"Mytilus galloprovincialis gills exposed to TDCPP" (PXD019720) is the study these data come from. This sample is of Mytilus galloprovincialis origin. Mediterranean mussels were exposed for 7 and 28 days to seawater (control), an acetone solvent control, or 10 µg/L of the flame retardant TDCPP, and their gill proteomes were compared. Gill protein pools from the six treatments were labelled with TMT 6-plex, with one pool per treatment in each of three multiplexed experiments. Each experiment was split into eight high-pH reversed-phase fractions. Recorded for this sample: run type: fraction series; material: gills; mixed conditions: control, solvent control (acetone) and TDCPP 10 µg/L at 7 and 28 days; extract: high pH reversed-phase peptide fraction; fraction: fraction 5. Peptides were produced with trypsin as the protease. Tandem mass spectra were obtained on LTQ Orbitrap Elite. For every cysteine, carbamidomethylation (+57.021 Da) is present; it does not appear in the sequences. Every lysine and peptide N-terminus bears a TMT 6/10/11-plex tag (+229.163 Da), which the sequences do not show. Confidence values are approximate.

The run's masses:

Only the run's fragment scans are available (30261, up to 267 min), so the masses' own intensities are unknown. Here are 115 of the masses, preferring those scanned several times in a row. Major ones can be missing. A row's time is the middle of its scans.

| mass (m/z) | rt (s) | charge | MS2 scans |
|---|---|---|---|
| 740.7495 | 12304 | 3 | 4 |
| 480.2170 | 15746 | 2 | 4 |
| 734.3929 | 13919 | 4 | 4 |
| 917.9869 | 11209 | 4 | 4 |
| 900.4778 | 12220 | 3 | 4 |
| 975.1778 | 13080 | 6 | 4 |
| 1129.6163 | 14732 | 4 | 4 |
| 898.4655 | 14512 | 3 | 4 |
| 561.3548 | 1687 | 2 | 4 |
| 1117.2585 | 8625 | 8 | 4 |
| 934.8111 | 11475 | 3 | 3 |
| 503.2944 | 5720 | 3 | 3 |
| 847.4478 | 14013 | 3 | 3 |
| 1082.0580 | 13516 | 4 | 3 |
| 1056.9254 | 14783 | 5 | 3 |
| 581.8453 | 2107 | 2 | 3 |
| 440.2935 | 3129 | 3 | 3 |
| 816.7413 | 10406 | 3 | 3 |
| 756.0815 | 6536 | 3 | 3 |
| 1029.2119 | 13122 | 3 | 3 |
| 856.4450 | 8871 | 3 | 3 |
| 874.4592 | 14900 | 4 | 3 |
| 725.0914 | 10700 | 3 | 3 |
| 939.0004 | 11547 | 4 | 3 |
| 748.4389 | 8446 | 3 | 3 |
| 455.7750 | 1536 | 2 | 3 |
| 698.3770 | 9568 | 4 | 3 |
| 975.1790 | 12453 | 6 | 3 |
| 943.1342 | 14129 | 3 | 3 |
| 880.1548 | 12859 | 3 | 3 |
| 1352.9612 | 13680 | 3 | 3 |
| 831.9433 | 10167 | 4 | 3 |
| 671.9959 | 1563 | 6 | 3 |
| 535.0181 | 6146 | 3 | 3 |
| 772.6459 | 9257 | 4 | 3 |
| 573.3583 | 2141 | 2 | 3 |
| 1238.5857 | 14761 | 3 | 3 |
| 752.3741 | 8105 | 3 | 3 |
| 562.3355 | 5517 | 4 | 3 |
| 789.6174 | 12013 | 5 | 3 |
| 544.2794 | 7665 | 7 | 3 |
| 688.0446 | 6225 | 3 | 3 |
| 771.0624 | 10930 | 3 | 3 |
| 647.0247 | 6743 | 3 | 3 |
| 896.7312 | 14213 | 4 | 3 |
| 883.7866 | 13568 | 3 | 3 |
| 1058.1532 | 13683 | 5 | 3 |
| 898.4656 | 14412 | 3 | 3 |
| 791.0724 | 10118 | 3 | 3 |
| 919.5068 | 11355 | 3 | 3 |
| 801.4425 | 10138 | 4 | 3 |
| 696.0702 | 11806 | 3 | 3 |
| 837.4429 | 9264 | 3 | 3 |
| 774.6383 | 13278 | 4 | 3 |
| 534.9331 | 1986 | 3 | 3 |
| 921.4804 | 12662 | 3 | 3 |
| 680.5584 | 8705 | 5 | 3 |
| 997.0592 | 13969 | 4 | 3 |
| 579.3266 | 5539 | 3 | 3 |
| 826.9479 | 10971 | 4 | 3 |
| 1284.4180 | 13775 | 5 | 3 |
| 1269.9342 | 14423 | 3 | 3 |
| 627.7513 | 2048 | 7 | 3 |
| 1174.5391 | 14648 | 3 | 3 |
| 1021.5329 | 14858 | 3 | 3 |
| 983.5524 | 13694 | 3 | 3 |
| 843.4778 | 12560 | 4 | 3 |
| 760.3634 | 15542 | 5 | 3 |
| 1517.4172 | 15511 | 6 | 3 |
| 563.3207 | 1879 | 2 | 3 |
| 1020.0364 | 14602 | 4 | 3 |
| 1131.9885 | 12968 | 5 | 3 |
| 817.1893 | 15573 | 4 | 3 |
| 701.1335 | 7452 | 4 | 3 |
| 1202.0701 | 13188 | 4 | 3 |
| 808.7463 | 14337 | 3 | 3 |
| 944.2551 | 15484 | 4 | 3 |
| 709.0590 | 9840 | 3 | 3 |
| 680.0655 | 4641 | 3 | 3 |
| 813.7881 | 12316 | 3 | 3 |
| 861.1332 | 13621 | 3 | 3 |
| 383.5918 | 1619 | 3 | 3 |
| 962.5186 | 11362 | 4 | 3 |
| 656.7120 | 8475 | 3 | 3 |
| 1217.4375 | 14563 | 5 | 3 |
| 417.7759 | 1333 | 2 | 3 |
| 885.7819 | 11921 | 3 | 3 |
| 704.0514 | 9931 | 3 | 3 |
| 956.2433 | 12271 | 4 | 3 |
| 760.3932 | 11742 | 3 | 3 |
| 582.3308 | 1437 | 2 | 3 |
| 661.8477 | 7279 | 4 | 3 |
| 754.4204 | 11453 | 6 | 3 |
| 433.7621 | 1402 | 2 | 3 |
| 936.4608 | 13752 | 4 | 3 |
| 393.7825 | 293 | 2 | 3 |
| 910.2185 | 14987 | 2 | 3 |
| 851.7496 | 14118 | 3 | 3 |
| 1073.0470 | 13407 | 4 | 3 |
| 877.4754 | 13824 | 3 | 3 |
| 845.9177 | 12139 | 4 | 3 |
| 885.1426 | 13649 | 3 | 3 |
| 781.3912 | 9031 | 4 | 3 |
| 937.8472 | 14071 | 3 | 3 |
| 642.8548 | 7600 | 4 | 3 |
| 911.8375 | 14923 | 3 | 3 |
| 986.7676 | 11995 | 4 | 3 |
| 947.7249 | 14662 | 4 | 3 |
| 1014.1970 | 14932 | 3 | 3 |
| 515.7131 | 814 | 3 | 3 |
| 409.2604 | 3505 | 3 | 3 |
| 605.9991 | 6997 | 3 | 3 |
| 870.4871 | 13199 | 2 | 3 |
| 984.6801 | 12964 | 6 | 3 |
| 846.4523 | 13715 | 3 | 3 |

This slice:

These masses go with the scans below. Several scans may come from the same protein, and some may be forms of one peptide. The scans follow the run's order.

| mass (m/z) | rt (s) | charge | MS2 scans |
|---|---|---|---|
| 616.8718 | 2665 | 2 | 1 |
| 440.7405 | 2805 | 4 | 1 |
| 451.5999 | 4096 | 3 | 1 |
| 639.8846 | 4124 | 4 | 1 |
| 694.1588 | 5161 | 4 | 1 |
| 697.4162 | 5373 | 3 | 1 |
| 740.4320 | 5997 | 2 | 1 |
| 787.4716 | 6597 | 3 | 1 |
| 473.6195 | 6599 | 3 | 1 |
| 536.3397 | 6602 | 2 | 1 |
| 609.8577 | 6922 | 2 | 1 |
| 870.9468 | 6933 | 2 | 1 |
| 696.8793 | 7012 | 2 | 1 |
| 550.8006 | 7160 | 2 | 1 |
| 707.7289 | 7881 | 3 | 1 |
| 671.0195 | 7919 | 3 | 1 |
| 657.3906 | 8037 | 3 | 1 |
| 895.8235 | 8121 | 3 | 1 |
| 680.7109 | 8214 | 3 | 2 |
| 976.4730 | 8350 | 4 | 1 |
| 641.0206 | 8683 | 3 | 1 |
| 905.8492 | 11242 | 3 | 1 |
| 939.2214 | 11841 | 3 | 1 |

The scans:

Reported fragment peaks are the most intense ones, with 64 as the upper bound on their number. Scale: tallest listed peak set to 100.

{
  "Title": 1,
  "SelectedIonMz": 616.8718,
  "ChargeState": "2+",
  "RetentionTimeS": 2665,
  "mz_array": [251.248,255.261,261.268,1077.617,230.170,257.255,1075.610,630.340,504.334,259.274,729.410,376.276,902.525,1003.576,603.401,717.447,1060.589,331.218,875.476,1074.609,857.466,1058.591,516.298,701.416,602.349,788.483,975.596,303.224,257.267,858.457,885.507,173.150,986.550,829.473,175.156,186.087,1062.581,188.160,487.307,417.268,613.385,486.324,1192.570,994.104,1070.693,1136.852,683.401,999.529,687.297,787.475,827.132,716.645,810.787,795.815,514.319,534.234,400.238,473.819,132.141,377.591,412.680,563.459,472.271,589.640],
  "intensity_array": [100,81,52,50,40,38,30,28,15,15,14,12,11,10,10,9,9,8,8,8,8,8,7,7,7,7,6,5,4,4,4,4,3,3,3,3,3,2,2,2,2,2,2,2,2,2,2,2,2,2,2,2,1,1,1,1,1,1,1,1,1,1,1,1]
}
First choice: TNANVQK - firm
Protein: Prostaglandin-H2 D-isomerase / glutathione transferase (MGAL_10B026013, A0A8B6DV09)
Peak assignments: intact tag at 230.170, a1 at 303.224, b1 at 331.218, y1 at 376.276, a2 at 417.268, y2-H2O at 486.324, y2-NH3 at 487.307, y2 at 504.334, b3 at 516.298, a4 at 602.349, y3 at 603.401, b4 at 630.340, a5 at 701.416, y4 at 717.447, b5 at 729.410, y5 at 788.483, a6 at 829.473, b6 at 857.466, y6-NH3 at 885.507, y6 at 902.525

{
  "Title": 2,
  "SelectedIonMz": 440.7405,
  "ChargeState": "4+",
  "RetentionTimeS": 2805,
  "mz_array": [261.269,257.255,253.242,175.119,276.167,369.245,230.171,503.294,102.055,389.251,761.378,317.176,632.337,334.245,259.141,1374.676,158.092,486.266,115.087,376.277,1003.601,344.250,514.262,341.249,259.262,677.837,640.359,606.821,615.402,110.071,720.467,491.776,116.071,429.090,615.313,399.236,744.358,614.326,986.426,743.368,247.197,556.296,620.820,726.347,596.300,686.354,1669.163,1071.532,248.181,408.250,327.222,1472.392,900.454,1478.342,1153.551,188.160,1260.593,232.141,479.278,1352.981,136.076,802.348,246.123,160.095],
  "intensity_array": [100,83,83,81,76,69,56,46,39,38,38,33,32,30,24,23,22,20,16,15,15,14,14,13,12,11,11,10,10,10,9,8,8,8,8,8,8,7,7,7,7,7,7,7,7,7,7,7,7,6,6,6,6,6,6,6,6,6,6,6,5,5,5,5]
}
First choice: RPSSWREENITR - firm
Protein: Peptidyl-prolyl cis-trans isomerase (MGAL_10B016278, A0A8B6C609)
Peak assignments: Imm-E at 102.055, y1-NH3 at 158.092, y1 at 175.119, intact tag at 230.171, y2-NH3 at 259.141, y2 at 276.167, y3 at 389.251, y4-NH3 at 486.266, b6-NH3++ at 491.776, y4 at 503.294, b7-NH3++ at 556.296, y5-H2O at 614.326, y5-NH3 at 615.313, b8-NH3++ at 620.820, y5 at 632.337, b4-NH3 at 640.359, b9-NH3++ at 677.837, b9++ at 686.354, y6-H2O at 743.368, y6-NH3 at 744.358, y6 at 761.378, y7-NH3 at 900.454, y10-NH3 at 1260.593, y11 at 1374.676

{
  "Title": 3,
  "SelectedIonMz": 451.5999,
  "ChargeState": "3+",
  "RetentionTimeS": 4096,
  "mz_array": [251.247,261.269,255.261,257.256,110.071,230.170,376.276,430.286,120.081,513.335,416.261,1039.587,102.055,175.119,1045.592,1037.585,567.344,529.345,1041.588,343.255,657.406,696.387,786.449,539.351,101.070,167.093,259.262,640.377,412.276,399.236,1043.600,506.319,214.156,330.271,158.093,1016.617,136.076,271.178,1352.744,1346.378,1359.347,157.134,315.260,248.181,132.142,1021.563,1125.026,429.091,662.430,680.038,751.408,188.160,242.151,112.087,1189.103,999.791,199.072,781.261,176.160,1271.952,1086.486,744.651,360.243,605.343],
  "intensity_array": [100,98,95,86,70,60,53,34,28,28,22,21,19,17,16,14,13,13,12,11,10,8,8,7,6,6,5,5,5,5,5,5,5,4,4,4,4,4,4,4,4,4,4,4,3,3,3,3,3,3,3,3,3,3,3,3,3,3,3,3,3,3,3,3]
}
First choice: ISHEQIGALR - firm
Protein: A-kinase anchor protein 9 (MGAL_10B047318, A0A8B6F8E0)
Peak assignments: Imm-Q at 101.070, Imm-E at 102.055, Imm-H at 110.071, Imm-R-NH3 at 112.087, y1-NH3 at 158.093, y1 at 175.119, intact tag at 230.170, int. IGA at 242.151, y2-NH3 at 271.178, a1 at 315.260, b1 at 343.255, y4-NH3 at 399.236, b2-H2O at 412.276, y4 at 416.261, b2 at 430.286, y5 at 529.345, a3 at 539.351, b3 at 567.344, y6-NH3 at 640.377, y6 at 657.406, b4 at 696.387, y7 at 786.449

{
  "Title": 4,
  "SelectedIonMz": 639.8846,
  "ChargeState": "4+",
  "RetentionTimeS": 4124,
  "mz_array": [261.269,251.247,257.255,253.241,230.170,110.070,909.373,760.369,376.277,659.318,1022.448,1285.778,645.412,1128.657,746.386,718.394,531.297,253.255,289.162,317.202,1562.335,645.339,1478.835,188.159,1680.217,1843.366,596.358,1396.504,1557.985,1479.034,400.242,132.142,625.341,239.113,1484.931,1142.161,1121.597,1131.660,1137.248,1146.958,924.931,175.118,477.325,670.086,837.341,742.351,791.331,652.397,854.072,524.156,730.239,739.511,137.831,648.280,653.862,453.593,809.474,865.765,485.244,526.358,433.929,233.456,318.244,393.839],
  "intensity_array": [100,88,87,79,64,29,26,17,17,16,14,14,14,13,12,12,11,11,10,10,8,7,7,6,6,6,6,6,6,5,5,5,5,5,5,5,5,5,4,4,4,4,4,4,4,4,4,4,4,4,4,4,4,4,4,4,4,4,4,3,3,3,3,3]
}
First choice: SVDNTPAKPADKPATK - good
Protein: Leucine-rich repeat-containing protein 16 (MGAL_10B003826, A0A8B6BI30)
Peak assignments: intact tag at 230.170, b1 at 317.202, y1 at 376.277, y2 at 477.325, b3 at 531.297, b4 at 645.339, y4 at 645.412, a5 at 718.394, b5 at 746.386, y8 at 1285.778

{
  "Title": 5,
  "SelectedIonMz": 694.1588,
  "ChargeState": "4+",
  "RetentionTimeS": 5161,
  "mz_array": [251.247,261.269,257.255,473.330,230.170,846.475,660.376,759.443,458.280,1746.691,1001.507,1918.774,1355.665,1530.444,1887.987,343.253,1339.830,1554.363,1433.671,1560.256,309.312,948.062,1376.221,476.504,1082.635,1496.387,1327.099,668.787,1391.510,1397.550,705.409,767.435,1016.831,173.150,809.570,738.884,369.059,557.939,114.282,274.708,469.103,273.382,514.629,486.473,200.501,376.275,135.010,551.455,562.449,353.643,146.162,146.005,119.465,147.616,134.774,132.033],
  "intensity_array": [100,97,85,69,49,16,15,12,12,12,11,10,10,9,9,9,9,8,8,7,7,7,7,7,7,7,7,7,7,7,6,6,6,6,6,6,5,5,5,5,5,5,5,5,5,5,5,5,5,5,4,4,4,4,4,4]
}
First choice: IDTTVSPKPSETKNDPK - good
Protein: Leucine-rich repeat-containing protein 16 (MGAL_10B003826, A0A8B6BI30)
Peak assignments: intact tag at 230.170, b1 at 343.253, y1 at 376.275, b2 at 458.280, y2 at 473.330, b4 at 660.376, b5 at 759.443, b6 at 846.475

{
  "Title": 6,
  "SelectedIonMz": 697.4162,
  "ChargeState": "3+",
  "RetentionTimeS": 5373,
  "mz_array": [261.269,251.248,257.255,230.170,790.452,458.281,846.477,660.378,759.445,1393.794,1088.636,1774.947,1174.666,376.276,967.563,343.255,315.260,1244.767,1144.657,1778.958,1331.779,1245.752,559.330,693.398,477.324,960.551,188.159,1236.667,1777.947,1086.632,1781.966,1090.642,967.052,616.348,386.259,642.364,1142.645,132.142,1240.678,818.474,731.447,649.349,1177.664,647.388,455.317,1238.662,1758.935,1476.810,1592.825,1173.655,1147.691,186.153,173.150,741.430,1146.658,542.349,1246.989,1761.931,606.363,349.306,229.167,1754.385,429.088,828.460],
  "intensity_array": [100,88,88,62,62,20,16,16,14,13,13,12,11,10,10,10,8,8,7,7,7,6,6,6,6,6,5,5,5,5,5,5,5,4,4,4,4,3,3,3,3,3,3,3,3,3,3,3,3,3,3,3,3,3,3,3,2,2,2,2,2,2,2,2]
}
Relative to scan 5, this peptide measures about 683.38 Da lighter. Shared peaks include that scan's b1, b2, b4, b5, b6 and y1.
First choice: IDTTVSPKPSETK - firm
Protein: Leucine-rich repeat-containing protein 16 (MGAL_10B003826, A0A8B6BI30)
Peak assignments: intact tag at 230.170, a1 at 315.260, b1 at 343.255, y1 at 376.276, b2 at 458.281, y2 at 477.324, int. SPK at 542.349, b3 at 559.330, y3 at 606.363, b4-H2O at 642.364, b4 at 660.378, y4 at 693.398, a5 at 731.447, b5-H2O at 741.430, b5 at 759.445, y5 at 790.452, b6-H2O at 828.460, b6 at 846.477, y7 at 1244.767

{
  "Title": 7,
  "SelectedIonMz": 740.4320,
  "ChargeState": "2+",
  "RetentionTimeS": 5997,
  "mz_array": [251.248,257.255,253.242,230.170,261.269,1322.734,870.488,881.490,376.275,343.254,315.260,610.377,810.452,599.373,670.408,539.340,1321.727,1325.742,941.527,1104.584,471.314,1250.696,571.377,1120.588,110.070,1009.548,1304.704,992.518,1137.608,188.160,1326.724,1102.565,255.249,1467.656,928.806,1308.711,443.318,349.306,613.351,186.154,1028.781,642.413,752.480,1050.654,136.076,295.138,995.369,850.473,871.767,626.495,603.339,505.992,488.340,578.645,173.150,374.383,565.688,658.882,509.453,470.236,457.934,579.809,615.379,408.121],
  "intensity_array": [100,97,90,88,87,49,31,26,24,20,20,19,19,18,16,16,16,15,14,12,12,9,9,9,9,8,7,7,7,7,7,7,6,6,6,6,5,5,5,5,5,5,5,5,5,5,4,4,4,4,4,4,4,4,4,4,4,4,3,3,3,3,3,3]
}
First choice: LQQAAEAYK - firm
Protein: Epidermal growth factor receptor kinase substrate 8 (MGAL_10B049922, A0A8B6GM96)
Peak assignments: Imm-Y at 136.076, intact tag at 230.170, a1 at 315.260, b1 at 343.254, y1 at 376.275, a2 at 443.318, b2 at 471.314, y2 at 539.340, a3 at 571.377, b3 at 599.373, y3 at 610.377, a4 at 642.413, b4 at 670.408, y5 at 810.452, b6 at 870.488, y6 at 881.490, b7 at 941.527, y7-NH3 at 992.518, y7 at 1009.548, b8 at 1104.584, y8-NH3 at 1120.588, y8 at 1137.608

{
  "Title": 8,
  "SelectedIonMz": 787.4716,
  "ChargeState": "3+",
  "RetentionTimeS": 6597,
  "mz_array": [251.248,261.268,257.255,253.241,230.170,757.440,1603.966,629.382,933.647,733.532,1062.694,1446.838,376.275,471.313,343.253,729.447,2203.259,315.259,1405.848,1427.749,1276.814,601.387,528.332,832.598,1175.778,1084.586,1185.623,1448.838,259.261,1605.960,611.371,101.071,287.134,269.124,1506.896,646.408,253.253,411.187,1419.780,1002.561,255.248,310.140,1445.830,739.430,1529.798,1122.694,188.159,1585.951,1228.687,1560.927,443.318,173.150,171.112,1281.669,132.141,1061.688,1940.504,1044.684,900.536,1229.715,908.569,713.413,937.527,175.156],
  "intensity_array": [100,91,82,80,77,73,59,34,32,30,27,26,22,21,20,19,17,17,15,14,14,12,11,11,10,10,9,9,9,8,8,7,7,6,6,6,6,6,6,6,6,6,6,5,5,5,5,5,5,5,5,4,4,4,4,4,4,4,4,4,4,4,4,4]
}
First choice: LQGTQPTETLETVKK - firm
Protein: E1 ubiquitin-activating enzyme (MGAL_10B049942, A0A8B6GA17)
Peak assignments: Imm-Q at 101.071, intact tag at 230.170, int. QGT-H2O at 269.124, int. QGT at 287.134, a1 at 315.259, b1 at 343.253, y1 at 376.275, a2 at 443.318, b2 at 471.313, b3 at 528.332, a4 at 601.387, b4-H2O at 611.371, b4 at 629.382, a5 at 729.447, y2 at 733.532, b5-H2O at 739.430, b5 at 757.440, y3 at 832.598, y4 at 933.647, b7-H2O at 937.527, y5-H2O at 1044.684, y5 at 1062.694, b8 at 1084.586, y6 at 1175.778, b9 at 1185.623, y7 at 1276.814, b10-NH3 at 1281.669, y8 at 1405.848, b11 at 1427.749, y9 at 1506.896, y10-H2O at 1585.951, y10 at 1603.966

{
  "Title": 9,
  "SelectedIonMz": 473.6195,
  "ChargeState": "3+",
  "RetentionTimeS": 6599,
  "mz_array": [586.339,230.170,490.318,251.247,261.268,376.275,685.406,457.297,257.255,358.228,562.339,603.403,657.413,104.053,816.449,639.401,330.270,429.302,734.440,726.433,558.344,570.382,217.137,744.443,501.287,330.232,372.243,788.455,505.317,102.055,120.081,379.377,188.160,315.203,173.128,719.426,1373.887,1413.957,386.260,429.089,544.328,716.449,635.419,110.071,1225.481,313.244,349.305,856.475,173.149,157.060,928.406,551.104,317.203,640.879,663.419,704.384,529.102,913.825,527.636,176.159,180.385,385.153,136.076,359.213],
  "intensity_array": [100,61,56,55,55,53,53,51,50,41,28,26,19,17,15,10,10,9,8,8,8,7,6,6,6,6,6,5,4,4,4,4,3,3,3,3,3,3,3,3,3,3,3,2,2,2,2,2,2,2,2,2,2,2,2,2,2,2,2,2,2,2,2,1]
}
First choice: QVEVMINK - firm
Protein: aspartate transaminase (MGAL_10B042773, A0A8B6GLQ5)
Peak assignments: Imm-E at 102.055, Imm-M at 104.053, intact tag at 230.170, a1 at 330.232, b1 at 358.228, y4-NH3++ at 359.213, y1 at 376.275, a2 at 429.302, b2 at 457.297, y2 at 490.318, a3 at 558.344, b3 at 586.339, y3 at 603.403, a4 at 657.413, b4 at 685.406, y4 at 734.440, a5 at 788.455, b5 at 816.449

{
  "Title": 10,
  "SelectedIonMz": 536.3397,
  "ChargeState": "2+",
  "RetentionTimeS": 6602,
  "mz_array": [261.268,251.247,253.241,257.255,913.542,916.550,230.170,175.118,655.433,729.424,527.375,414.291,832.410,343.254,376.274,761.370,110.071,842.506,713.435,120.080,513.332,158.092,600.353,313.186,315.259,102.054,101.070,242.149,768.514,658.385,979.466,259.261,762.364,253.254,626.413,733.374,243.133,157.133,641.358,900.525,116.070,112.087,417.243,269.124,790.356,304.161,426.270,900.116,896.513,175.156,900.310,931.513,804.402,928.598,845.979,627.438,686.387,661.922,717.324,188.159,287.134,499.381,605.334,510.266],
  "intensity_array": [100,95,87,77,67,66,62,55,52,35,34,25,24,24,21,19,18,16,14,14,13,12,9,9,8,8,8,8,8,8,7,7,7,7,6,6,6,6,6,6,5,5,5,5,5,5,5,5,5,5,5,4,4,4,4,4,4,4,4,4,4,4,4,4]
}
First choice: IALQLER - firm
Protein: MSP domain-containing protein (MGAL_10B081579, A0A8B6GKV7)
Peak assignments: Imm-Q at 101.070, Imm-E at 102.054, Imm-R-NH3 at 112.087, y1-NH3 at 158.092, y1 at 175.118, intact tag at 230.170, y2-NH3 at 287.134, y2 at 304.161, int. ALQ at 313.186, a1 at 315.259, b1 at 343.254, b2 at 414.291, y3 at 417.243, int. ALQL at 426.270, a3 at 499.381, b3 at 527.375, a4 at 627.438, y5-NH3 at 641.358, b4 at 655.433, y5 at 658.385, y6 at 729.424, b5 at 768.514

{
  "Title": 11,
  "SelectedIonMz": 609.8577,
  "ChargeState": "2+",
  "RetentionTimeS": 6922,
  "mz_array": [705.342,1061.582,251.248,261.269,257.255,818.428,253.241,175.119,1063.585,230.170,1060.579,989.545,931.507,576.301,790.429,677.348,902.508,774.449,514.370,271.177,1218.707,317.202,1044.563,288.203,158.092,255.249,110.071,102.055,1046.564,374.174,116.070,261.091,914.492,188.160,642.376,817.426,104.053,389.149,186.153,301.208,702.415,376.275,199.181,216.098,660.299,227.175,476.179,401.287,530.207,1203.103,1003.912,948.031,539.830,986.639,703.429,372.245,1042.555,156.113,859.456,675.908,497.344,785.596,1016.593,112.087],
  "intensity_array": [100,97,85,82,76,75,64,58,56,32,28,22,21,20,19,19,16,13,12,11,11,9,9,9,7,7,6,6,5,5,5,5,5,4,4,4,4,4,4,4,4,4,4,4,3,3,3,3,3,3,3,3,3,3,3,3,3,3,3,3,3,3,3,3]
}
First choice: SQMELIIR - firm
Protein: aspartate transaminase (MGAL_10B042773, A0A8B6GLQ5)
Peak assignments: Imm-E at 102.055, Imm-M at 104.053, Imm-R-NH3 at 112.087, y1-NH3 at 158.092, y1 at 175.119, intact tag at 230.170, y2-NH3 at 271.177, y2 at 288.203, b1 at 317.202, int. MEL at 374.174, int. QME at 389.149, y3 at 401.287, y4-NH3 at 497.344, y4 at 514.370, b3 at 576.301, a4 at 677.348, b4 at 705.342, y6 at 774.449, a5 at 790.429, b5 at 818.428, y7 at 902.508, b6-NH3 at 914.492, b6 at 931.507, p at 1218.707

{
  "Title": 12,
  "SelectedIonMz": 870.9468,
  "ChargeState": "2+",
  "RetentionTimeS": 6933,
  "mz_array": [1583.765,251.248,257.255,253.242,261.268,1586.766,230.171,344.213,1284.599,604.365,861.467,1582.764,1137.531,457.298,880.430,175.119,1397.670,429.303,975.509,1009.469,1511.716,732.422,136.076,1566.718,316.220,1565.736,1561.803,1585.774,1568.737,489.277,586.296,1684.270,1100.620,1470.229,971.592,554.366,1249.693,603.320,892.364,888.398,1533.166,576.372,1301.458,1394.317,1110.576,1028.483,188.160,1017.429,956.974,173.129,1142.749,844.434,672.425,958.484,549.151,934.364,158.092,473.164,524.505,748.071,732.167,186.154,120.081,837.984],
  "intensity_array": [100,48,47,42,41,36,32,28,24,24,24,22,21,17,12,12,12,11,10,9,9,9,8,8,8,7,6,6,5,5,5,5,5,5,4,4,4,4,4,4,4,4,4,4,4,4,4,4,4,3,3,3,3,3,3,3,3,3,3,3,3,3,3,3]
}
First choice: NLFQENYNNSIR - firm
Protein: E1 ubiquitin-activating enzyme (MGAL_10B049942, A0A8B6GA17)
Peak assignments: Imm-F at 120.081, Imm-Y at 136.076, y1-NH3 at 158.092, y1 at 175.119, intact tag at 230.171, a1 at 316.220, b1 at 344.213, a2 at 429.303, b2 at 457.298, y4 at 489.277, a3 at 576.372, y5-NH3 at 586.296, y5 at 603.320, b3 at 604.365, b4 at 732.422, b5-NH3 at 844.434, b5 at 861.467, y7 at 880.430, b6-NH3 at 958.484, b6 at 975.509, y8 at 1009.469, y9 at 1137.531, y10 at 1284.599, y11 at 1397.670

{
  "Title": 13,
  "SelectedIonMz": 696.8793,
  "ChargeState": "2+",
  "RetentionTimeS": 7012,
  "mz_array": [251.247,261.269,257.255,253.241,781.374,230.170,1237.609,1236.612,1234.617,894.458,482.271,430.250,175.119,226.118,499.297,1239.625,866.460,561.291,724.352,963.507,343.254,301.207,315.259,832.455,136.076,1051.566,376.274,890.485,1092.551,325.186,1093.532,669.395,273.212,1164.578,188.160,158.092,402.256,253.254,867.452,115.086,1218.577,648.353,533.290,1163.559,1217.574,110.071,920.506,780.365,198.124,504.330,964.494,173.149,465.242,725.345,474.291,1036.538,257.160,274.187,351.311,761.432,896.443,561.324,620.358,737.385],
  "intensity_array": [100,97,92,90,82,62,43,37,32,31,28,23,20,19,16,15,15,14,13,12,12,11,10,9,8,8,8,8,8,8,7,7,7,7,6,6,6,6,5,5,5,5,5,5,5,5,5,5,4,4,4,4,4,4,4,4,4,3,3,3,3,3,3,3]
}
First choice: AEMYGIPQVR - firm
Protein: E1 ubiquitin-activating enzyme (MGAL_10B049942, A0A8B6GA17)
Peak assignments: Imm-Y at 136.076, y1-NH3 at 158.092, y1 at 175.119, intact tag at 230.170, y2-NH3 at 257.160, a1 at 273.212, y2 at 274.187, b1 at 301.207, int. PQV at 325.186, a2 at 402.256, b2 at 430.250, y4-NH3 at 482.271, y4 at 499.297, a3 at 533.290, b3 at 561.291, b4 at 724.352, b5 at 781.374, a6 at 866.460, b6 at 894.458, y8 at 963.507, y9 at 1092.551

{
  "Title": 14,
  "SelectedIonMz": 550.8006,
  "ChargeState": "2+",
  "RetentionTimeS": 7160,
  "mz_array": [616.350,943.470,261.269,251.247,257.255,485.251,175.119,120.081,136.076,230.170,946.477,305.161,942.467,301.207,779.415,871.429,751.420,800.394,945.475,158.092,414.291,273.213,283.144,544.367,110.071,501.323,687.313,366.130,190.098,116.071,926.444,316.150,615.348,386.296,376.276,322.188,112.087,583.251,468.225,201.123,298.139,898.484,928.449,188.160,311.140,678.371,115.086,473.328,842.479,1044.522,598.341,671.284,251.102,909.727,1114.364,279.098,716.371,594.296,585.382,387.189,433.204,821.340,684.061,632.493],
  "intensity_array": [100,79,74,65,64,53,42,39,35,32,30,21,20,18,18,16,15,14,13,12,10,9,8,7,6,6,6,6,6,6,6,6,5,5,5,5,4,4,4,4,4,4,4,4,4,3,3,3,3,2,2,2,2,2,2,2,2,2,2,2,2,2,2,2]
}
First choice: AISDYFR - firm
Protein: Phosphoribosylaminoimidazolecarboxamide formyltransferase / IMP cyclohydrolase (MGAL_10B016026, A0A8B6E7X0)
Peak assignments: Imm-R-NH3 at 112.087, Imm-F at 120.081, Imm-Y at 136.076, y1-NH3 at 158.092, y1 at 175.119, int. IS at 201.123, intact tag at 230.170, int. DY-CO at 251.102, a1 at 273.213, int. DY at 279.098, int. YF-CO at 283.144, int. ISD-H2O at 298.139, b1 at 301.207, y2-NH3 at 305.161, int. YF at 311.140, int. ISD at 316.150, y2 at 322.188, int. SDY at 366.130, a2 at 386.296, b2 at 414.291, y3-NH3 at 468.225, a3 at 473.328, y3 at 485.251, b3 at 501.323, y4-NH3 at 583.251, b4-H2O at 598.341, b4 at 616.350, y5 at 687.313, a5 at 751.420, b5 at 779.415, y6 at 800.394

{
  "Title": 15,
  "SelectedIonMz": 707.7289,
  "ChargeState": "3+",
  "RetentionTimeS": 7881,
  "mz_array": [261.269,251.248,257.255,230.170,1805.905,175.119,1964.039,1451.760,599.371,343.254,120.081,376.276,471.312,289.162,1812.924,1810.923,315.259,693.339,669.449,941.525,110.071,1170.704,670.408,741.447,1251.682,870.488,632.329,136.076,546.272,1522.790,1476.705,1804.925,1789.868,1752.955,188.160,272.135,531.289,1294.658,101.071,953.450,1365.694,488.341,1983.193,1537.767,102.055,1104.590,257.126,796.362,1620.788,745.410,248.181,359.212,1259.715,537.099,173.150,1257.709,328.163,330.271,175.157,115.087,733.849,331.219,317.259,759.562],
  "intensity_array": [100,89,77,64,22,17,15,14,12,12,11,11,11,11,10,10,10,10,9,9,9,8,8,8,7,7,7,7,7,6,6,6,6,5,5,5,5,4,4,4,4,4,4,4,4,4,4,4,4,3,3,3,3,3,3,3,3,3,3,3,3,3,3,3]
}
Compared with scan 7, the neutral mass is about 641.32 Da heavier. Recurring here: scan 7's b1, b2, b3, b4, b6, b7 and b8. Shifted by that mass: scan 7's y3 to 1251.682 (y8 here), y5 to 1451.760 (y10 here).
First choice: LQQAAEAYKELENR - firm
Protein: Epidermal growth factor receptor kinase substrate 8 (MGAL_10B049922, A0A8B6GM96)
Peak assignments: Imm-Q at 101.071, Imm-E at 102.055, Imm-Y at 136.076, y1 at 175.119, intact tag at 230.170, y2-NH3 at 272.135, y2 at 289.162, a1 at 315.259, int. QQA at 328.163, b1 at 343.254, b2 at 471.312, y4 at 531.289, b3 at 599.371, b4 at 670.408, b5 at 741.447, b6 at 870.488, b7 at 941.525, b8 at 1104.590, y8 at 1251.682, y10 at 1451.760

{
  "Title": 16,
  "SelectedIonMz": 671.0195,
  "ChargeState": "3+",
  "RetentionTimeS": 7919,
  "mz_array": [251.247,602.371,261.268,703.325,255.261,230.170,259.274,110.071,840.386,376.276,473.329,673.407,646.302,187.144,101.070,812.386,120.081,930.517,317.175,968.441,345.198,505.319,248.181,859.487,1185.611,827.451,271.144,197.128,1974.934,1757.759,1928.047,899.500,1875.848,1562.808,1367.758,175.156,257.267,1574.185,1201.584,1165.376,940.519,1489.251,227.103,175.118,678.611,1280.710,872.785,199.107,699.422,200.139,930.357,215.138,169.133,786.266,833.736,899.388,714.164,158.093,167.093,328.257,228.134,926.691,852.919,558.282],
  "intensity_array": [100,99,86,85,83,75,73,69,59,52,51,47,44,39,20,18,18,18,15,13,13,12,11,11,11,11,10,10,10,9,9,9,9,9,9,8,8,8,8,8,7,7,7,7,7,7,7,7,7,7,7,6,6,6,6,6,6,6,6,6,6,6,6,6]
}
First choice: DWN[Deamidated]GHQLAWAPEK - firm
Protein: Uncharacterized protein (MGAL_10B021315, A0A8B6DQ74)
Peak assignments: Imm-Q at 101.070, Imm-H at 110.071, intact tag at 230.170, b1 at 345.198, y1 at 376.276, y2 at 505.319, y3 at 602.371, b3 at 646.302, y4 at 673.407, b4 at 703.325, a5 at 812.386, b5 at 840.386, y5 at 859.487, y6 at 930.517, b6 at 968.441

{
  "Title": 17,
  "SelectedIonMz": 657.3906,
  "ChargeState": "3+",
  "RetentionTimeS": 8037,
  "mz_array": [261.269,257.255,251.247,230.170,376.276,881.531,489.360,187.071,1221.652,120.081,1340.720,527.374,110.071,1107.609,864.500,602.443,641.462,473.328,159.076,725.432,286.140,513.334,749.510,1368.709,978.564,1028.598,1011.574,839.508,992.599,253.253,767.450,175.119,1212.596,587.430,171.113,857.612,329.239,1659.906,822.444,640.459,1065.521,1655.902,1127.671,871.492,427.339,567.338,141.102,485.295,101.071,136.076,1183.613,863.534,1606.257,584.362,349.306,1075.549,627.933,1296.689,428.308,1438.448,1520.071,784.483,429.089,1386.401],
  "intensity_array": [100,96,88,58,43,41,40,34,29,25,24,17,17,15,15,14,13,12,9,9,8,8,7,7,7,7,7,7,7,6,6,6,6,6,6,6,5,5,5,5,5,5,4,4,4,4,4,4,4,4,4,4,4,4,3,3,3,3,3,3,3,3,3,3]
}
First choice: KFEDENFILK - firm
Protein: Peptidyl-prolyl cis-trans isomerase (MGAL_10B068010, A0A8B6GC78)
Peak assignments: Imm-F at 120.081, intact tag at 230.170, y1 at 376.276, y2 at 489.360, b1 at 587.430, y3 at 602.443, y4 at 749.510, b3 at 863.534, b4 at 978.564, y6 at 992.599, b5 at 1107.609, b6 at 1221.652, a7 at 1340.720, b7 at 1368.709

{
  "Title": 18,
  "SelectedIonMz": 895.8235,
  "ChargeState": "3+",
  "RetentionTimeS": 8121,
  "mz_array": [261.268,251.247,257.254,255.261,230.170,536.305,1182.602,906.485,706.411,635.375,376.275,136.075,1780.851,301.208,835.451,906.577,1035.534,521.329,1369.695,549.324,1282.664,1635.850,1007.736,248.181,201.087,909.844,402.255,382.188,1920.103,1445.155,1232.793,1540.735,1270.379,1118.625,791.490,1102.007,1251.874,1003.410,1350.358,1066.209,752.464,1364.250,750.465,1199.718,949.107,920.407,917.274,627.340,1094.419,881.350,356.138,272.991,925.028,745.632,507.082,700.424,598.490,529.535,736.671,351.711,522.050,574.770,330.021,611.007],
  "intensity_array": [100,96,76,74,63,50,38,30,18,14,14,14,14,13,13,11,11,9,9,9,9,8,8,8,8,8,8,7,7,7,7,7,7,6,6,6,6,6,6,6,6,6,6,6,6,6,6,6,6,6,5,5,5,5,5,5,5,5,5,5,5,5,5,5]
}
First choice: ATFKPENASVFEAEAVCK - firm
Protein: MSP domain-containing protein (MGAL_10B081579, A0A8B6GKV7)
Peak assignments: intact tag at 230.170, b1 at 301.208, y1 at 376.275, b2 at 402.255, a3 at 521.329, y2 at 536.305, b3 at 549.324, y3 at 635.375, y4 at 706.411, y5 at 835.451, y6 at 906.485, b4 at 906.577, y7 at 1035.534, y8 at 1182.602

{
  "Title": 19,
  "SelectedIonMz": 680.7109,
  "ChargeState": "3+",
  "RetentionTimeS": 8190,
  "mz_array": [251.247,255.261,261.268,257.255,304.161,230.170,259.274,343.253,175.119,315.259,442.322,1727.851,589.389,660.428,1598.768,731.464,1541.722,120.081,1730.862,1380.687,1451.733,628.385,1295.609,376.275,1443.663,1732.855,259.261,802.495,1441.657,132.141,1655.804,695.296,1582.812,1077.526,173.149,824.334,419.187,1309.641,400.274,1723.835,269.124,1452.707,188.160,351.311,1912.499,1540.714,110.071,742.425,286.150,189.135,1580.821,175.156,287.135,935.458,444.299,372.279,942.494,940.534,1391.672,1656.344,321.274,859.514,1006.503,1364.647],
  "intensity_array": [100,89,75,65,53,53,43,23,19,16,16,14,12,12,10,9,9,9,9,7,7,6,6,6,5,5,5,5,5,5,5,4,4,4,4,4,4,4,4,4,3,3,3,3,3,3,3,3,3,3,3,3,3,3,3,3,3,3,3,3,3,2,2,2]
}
First choice: LVFAAAGKEFEDER - firm
Protein: Prostaglandin-H2 D-isomerase / glutathione transferase (MGAL_10B026013, A0A8B6DV09)
Peak assignments: Imm-F at 120.081, y1 at 175.119, intact tag at 230.170, y2-H2O at 286.150, y2-NH3 at 287.135, y2 at 304.161, a1 at 315.259, b1 at 343.253, y3 at 419.187, b2 at 442.322, b3 at 589.389, b4 at 660.428, y5 at 695.296, b5 at 731.464, b6 at 802.495, y6 at 824.334, b7 at 859.514, y9 at 1309.641, y10 at 1380.687, y11 at 1451.733

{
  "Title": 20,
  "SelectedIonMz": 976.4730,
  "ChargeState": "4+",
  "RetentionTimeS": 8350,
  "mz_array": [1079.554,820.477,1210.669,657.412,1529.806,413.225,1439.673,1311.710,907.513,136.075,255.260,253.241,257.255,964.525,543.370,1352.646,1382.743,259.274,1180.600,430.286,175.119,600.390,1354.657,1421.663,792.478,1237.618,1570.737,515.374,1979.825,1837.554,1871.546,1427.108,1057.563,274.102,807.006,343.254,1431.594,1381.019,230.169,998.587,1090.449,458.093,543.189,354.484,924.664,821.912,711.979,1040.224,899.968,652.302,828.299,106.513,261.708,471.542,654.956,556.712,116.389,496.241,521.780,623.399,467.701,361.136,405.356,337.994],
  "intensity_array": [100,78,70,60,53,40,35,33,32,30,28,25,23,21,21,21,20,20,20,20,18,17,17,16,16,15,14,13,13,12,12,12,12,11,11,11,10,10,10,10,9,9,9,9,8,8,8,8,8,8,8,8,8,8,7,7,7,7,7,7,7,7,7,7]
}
First choice: LSIGGYSGDTGDSMSQNNNM[Oxidation]VFATPDKLDTHR - tentative; else LSIGGYSGDTGDSM[Oxidation]SQNNNMVFATPDKLDTHR - tentative
Protein: Fibrinogen-related protein 8 (A0A0C5Q4F6)
Peak assignments (first sequence): Imm-Y at 136.075, y1 at 175.119, intact tag at 230.169, int. GDT at 274.102, b1 at 343.254, int. SGDT at 361.136, y3 at 413.225, b2 at 430.286, a3 at 515.374, b3 at 543.370, b4 at 600.390, b5 at 657.412, a6 at 792.478, b6 at 820.477, b7 at 907.513, b8 at 964.525, y6 at 998.587, b9 at 1079.554, b10 at 1180.600, y8 at 1210.669, b11 at 1237.618, y9 at 1311.710, b12 at 1352.646, y10 at 1382.743, b13-H2O at 1421.663, b13 at 1439.673, y11 at 1529.806, b14 at 1570.737

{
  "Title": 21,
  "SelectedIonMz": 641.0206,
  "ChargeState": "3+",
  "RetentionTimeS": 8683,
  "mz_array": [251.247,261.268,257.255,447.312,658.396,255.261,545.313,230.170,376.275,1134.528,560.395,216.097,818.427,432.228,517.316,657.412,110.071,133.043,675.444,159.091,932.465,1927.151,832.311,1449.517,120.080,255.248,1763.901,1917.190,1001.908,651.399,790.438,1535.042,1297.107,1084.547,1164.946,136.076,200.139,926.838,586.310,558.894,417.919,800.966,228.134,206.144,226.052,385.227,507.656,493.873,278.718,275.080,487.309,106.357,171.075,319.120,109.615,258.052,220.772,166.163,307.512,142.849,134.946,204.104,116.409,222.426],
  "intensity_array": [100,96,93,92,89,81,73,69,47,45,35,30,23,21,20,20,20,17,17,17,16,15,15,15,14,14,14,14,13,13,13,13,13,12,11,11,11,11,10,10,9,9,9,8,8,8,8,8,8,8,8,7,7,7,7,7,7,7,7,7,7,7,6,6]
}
First choice: DSILCGGSDLNLAK - firm
Protein: Phosphoribosylaminoimidazolecarboxamide formyltransferase / IMP cyclohydrolase (MGAL_10B016026, A0A8B6E7X0)
Peak assignments: Imm-C(cam) at 133.043, intact tag at 230.170, int. CGG at 275.080, y1 at 376.275, b2 at 432.228, y2 at 447.312, a3 at 517.316, b3 at 545.313, y3 at 560.395, y4-NH3 at 657.412, b4 at 658.396, b5 at 818.427, b7 at 932.465, b9 at 1134.528

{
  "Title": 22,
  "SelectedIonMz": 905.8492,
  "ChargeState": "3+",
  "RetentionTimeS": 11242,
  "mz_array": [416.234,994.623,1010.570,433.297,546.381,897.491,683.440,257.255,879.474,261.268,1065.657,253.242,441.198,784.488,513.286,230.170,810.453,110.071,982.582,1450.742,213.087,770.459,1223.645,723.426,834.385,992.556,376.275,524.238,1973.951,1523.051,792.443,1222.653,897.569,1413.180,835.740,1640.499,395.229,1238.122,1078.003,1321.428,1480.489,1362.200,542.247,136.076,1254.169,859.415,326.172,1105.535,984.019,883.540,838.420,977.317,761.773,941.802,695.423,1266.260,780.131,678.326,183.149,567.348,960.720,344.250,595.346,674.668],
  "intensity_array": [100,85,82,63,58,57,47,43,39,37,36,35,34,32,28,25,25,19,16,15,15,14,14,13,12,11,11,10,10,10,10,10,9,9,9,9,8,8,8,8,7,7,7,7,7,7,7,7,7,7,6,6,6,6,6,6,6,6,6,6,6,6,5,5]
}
First choice: ADPPLSSLPDLDTVAPLTHLGK - firm
Protein: Leucine-rich repeat-containing protein 16 (MGAL_10B003826, A0A8B6BI30)
Peak assignments: Imm-H at 110.071, int. DP at 213.087, intact tag at 230.170, int. LPD at 326.172, y1 at 376.275, int. PPLS at 395.229, b2 at 416.234, y2 at 433.297, int. PDLD at 441.198, b3 at 513.286, int. PDLDT at 542.247, y3 at 546.381, int. PPLSSL at 595.346, y4 at 683.440, a5 at 695.423, b5 at 723.426, y5 at 784.488, b6-H2O at 792.443, b6 at 810.453, b7-H2O at 879.474, b7 at 897.491, y6 at 897.569, a8 at 982.582, b8-H2O at 992.556, y7 at 994.623, b8 at 1010.570, y8 at 1065.657, b10 at 1222.653

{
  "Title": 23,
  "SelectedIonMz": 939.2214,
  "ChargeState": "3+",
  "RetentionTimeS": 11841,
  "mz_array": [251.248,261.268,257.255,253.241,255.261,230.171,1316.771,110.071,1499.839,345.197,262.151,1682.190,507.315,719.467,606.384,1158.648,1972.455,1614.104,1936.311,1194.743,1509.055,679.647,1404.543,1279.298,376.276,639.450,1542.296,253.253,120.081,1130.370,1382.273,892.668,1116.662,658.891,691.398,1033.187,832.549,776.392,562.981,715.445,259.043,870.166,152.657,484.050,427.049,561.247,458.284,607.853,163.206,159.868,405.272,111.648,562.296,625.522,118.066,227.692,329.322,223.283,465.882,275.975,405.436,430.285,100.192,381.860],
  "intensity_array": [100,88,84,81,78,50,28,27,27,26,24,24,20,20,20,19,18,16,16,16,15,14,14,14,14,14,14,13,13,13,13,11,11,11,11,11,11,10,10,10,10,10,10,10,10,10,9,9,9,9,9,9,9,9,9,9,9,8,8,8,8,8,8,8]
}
First choice: DISAETKLPVNEVELLVMK - good
Protein: 26S proteasome non-ATPase regulatory subunit 13 (MGAL_10B048711, A0A8B6FUG8)
Peak assignments: intact tag at 230.171, b1 at 345.197, y1 at 376.276, a2 at 430.285, b2 at 458.284, y2 at 507.315, y3 at 606.384, b8++ at 658.891, y4 at 719.467, y5 at 832.549, b8 at 1316.771

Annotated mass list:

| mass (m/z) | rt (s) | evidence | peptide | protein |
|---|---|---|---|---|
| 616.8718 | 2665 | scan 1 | TNANVQK | Prostaglandin-H2 D-isomerase / glutathione transferase (A0A8B6DV09) |
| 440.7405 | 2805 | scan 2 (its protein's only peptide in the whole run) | RPSSWREENITR | Peptidyl-prolyl cis-trans isomerase (A0A8B6C609) (rests on one peptide) |
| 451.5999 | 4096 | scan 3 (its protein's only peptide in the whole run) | ISHEQIGALR | A-kinase anchor protein 9 (A0A8B6F8E0) (rests on one peptide) |
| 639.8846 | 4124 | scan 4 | SVDNTPAKPADKPATK | Leucine-rich repeat-containing protein 16 (A0A8B6BI30) |
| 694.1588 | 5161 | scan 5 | IDTTVSPKPSETKNDPK | Leucine-rich repeat-containing protein 16 (A0A8B6BI30) |
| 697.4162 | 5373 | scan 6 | IDTTVSPKPSETK | Leucine-rich repeat-containing protein 16 (A0A8B6BI30) |
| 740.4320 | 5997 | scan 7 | LQQAAEAYK | Epidermal growth factor receptor kinase substrate 8 (A0A8B6GM96) |
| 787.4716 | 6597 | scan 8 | LQGTQPTETLETVKK | E1 ubiquitin-activating enzyme (A0A8B6GA17) |
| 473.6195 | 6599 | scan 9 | QVEVMINK | aspartate transaminase (A0A8B6GLQ5) |
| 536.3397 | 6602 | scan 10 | IALQLER | MSP domain-containing protein (A0A8B6GKV7) |
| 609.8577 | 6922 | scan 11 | SQMELIIR | aspartate transaminase (A0A8B6GLQ5) |
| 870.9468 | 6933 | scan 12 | NLFQENYNNSIR | E1 ubiquitin-activating enzyme (A0A8B6GA17) |
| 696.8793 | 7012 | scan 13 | AEMYGIPQVR | E1 ubiquitin-activating enzyme (A0A8B6GA17) |
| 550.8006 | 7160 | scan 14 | AISDYFR | Phosphoribosylaminoimidazolecarboxamide formyltransferase / IMP cyclohydrolase (A0A8B6E7X0) |
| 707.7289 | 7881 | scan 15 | LQQAAEAYKELENR | Epidermal growth factor receptor kinase substrate 8 (A0A8B6GM96) |
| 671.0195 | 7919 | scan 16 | DWN[Deamidated]GHQLAWAPEK | Uncharacterized protein (A0A8B6DQ74) |
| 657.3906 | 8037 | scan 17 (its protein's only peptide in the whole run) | KFEDENFILK | Peptidyl-prolyl cis-trans isomerase (A0A8B6GC78) (rests on one peptide) |
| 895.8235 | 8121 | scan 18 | ATFKPENASVFEAEAVCK | MSP domain-containing protein (A0A8B6GKV7) |
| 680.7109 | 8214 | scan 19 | LVFAAAGKEFEDER | Prostaglandin-H2 D-isomerase / glutathione transferase (A0A8B6DV09) |
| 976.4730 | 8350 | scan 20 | LSIGGYSGDTGDSMSQNNNM[Oxidation]VFATPDKLDTHR (site uncertain) | Fibrinogen-related protein 8 (A0A0C5Q4F6) |
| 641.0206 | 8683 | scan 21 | DSILCGGSDLNLAK | Phosphoribosylaminoimidazolecarboxamide formyltransferase / IMP cyclohydrolase (A0A8B6E7X0) |
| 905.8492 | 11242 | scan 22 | ADPPLSSLPDLDTVAPLTHLGK | Leucine-rich repeat-containing protein 16 (A0A8B6BI30) |
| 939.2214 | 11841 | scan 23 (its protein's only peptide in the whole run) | DISAETKLPVNEVELLVMK | 26S proteasome non-ATPase regulatory subunit 13 (A0A8B6FUG8) (rests on one peptide) |

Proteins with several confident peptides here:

- Scans 1 and 19: 2 peptides of Prostaglandin-H2 D-isomerase / glutathione transferase (MGAL_10B026013, A0A8B6DV09). These scans cover residues 21-34 and 192-198 of its 208 residues.
- Scans 4, 5, 6 and 22: 4 peptides of Leucine-rich repeat-containing protein 16 (MGAL_10B003826, A0A8B6BI30). These scans cover residues 990-1005, 1029-1050 and 1277-1293 of its 1522 residues.
- Scans 7 and 15: 2 peptides of Epidermal growth factor receptor kinase substrate 8 (MGAL_10B049922, A0A8B6GM96). These scans cover residues 251-264 of its 988 residues.
- Scans 8, 12 and 13: 3 peptides of E1 ubiquitin-activating enzyme (MGAL_10B049942, A0A8B6GA17). These scans cover residues 668-682, 701-712 and 762-771 of its 1045 residues.
- Scans 9 and 11: 2 peptides of aspartate transaminase (MGAL_10B042773, A0A8B6GLQ5). These scans cover residues 279-286 and 363-370 of its 408 residues.
- Scans 10 and 18: 2 peptides of MSP domain-containing protein (MGAL_10B081579, A0A8B6GKV7). These scans cover residues 198-215 and 942-948 of its 1410 residues.
- Scans 14 and 21: 2 peptides of Phosphoribosylaminoimidazolecarboxamide formyltransferase / IMP cyclohydrolase (MGAL_10B016026, A0A8B6E7X0). These scans cover residues 35-41 and 510-523 of its 574 residues.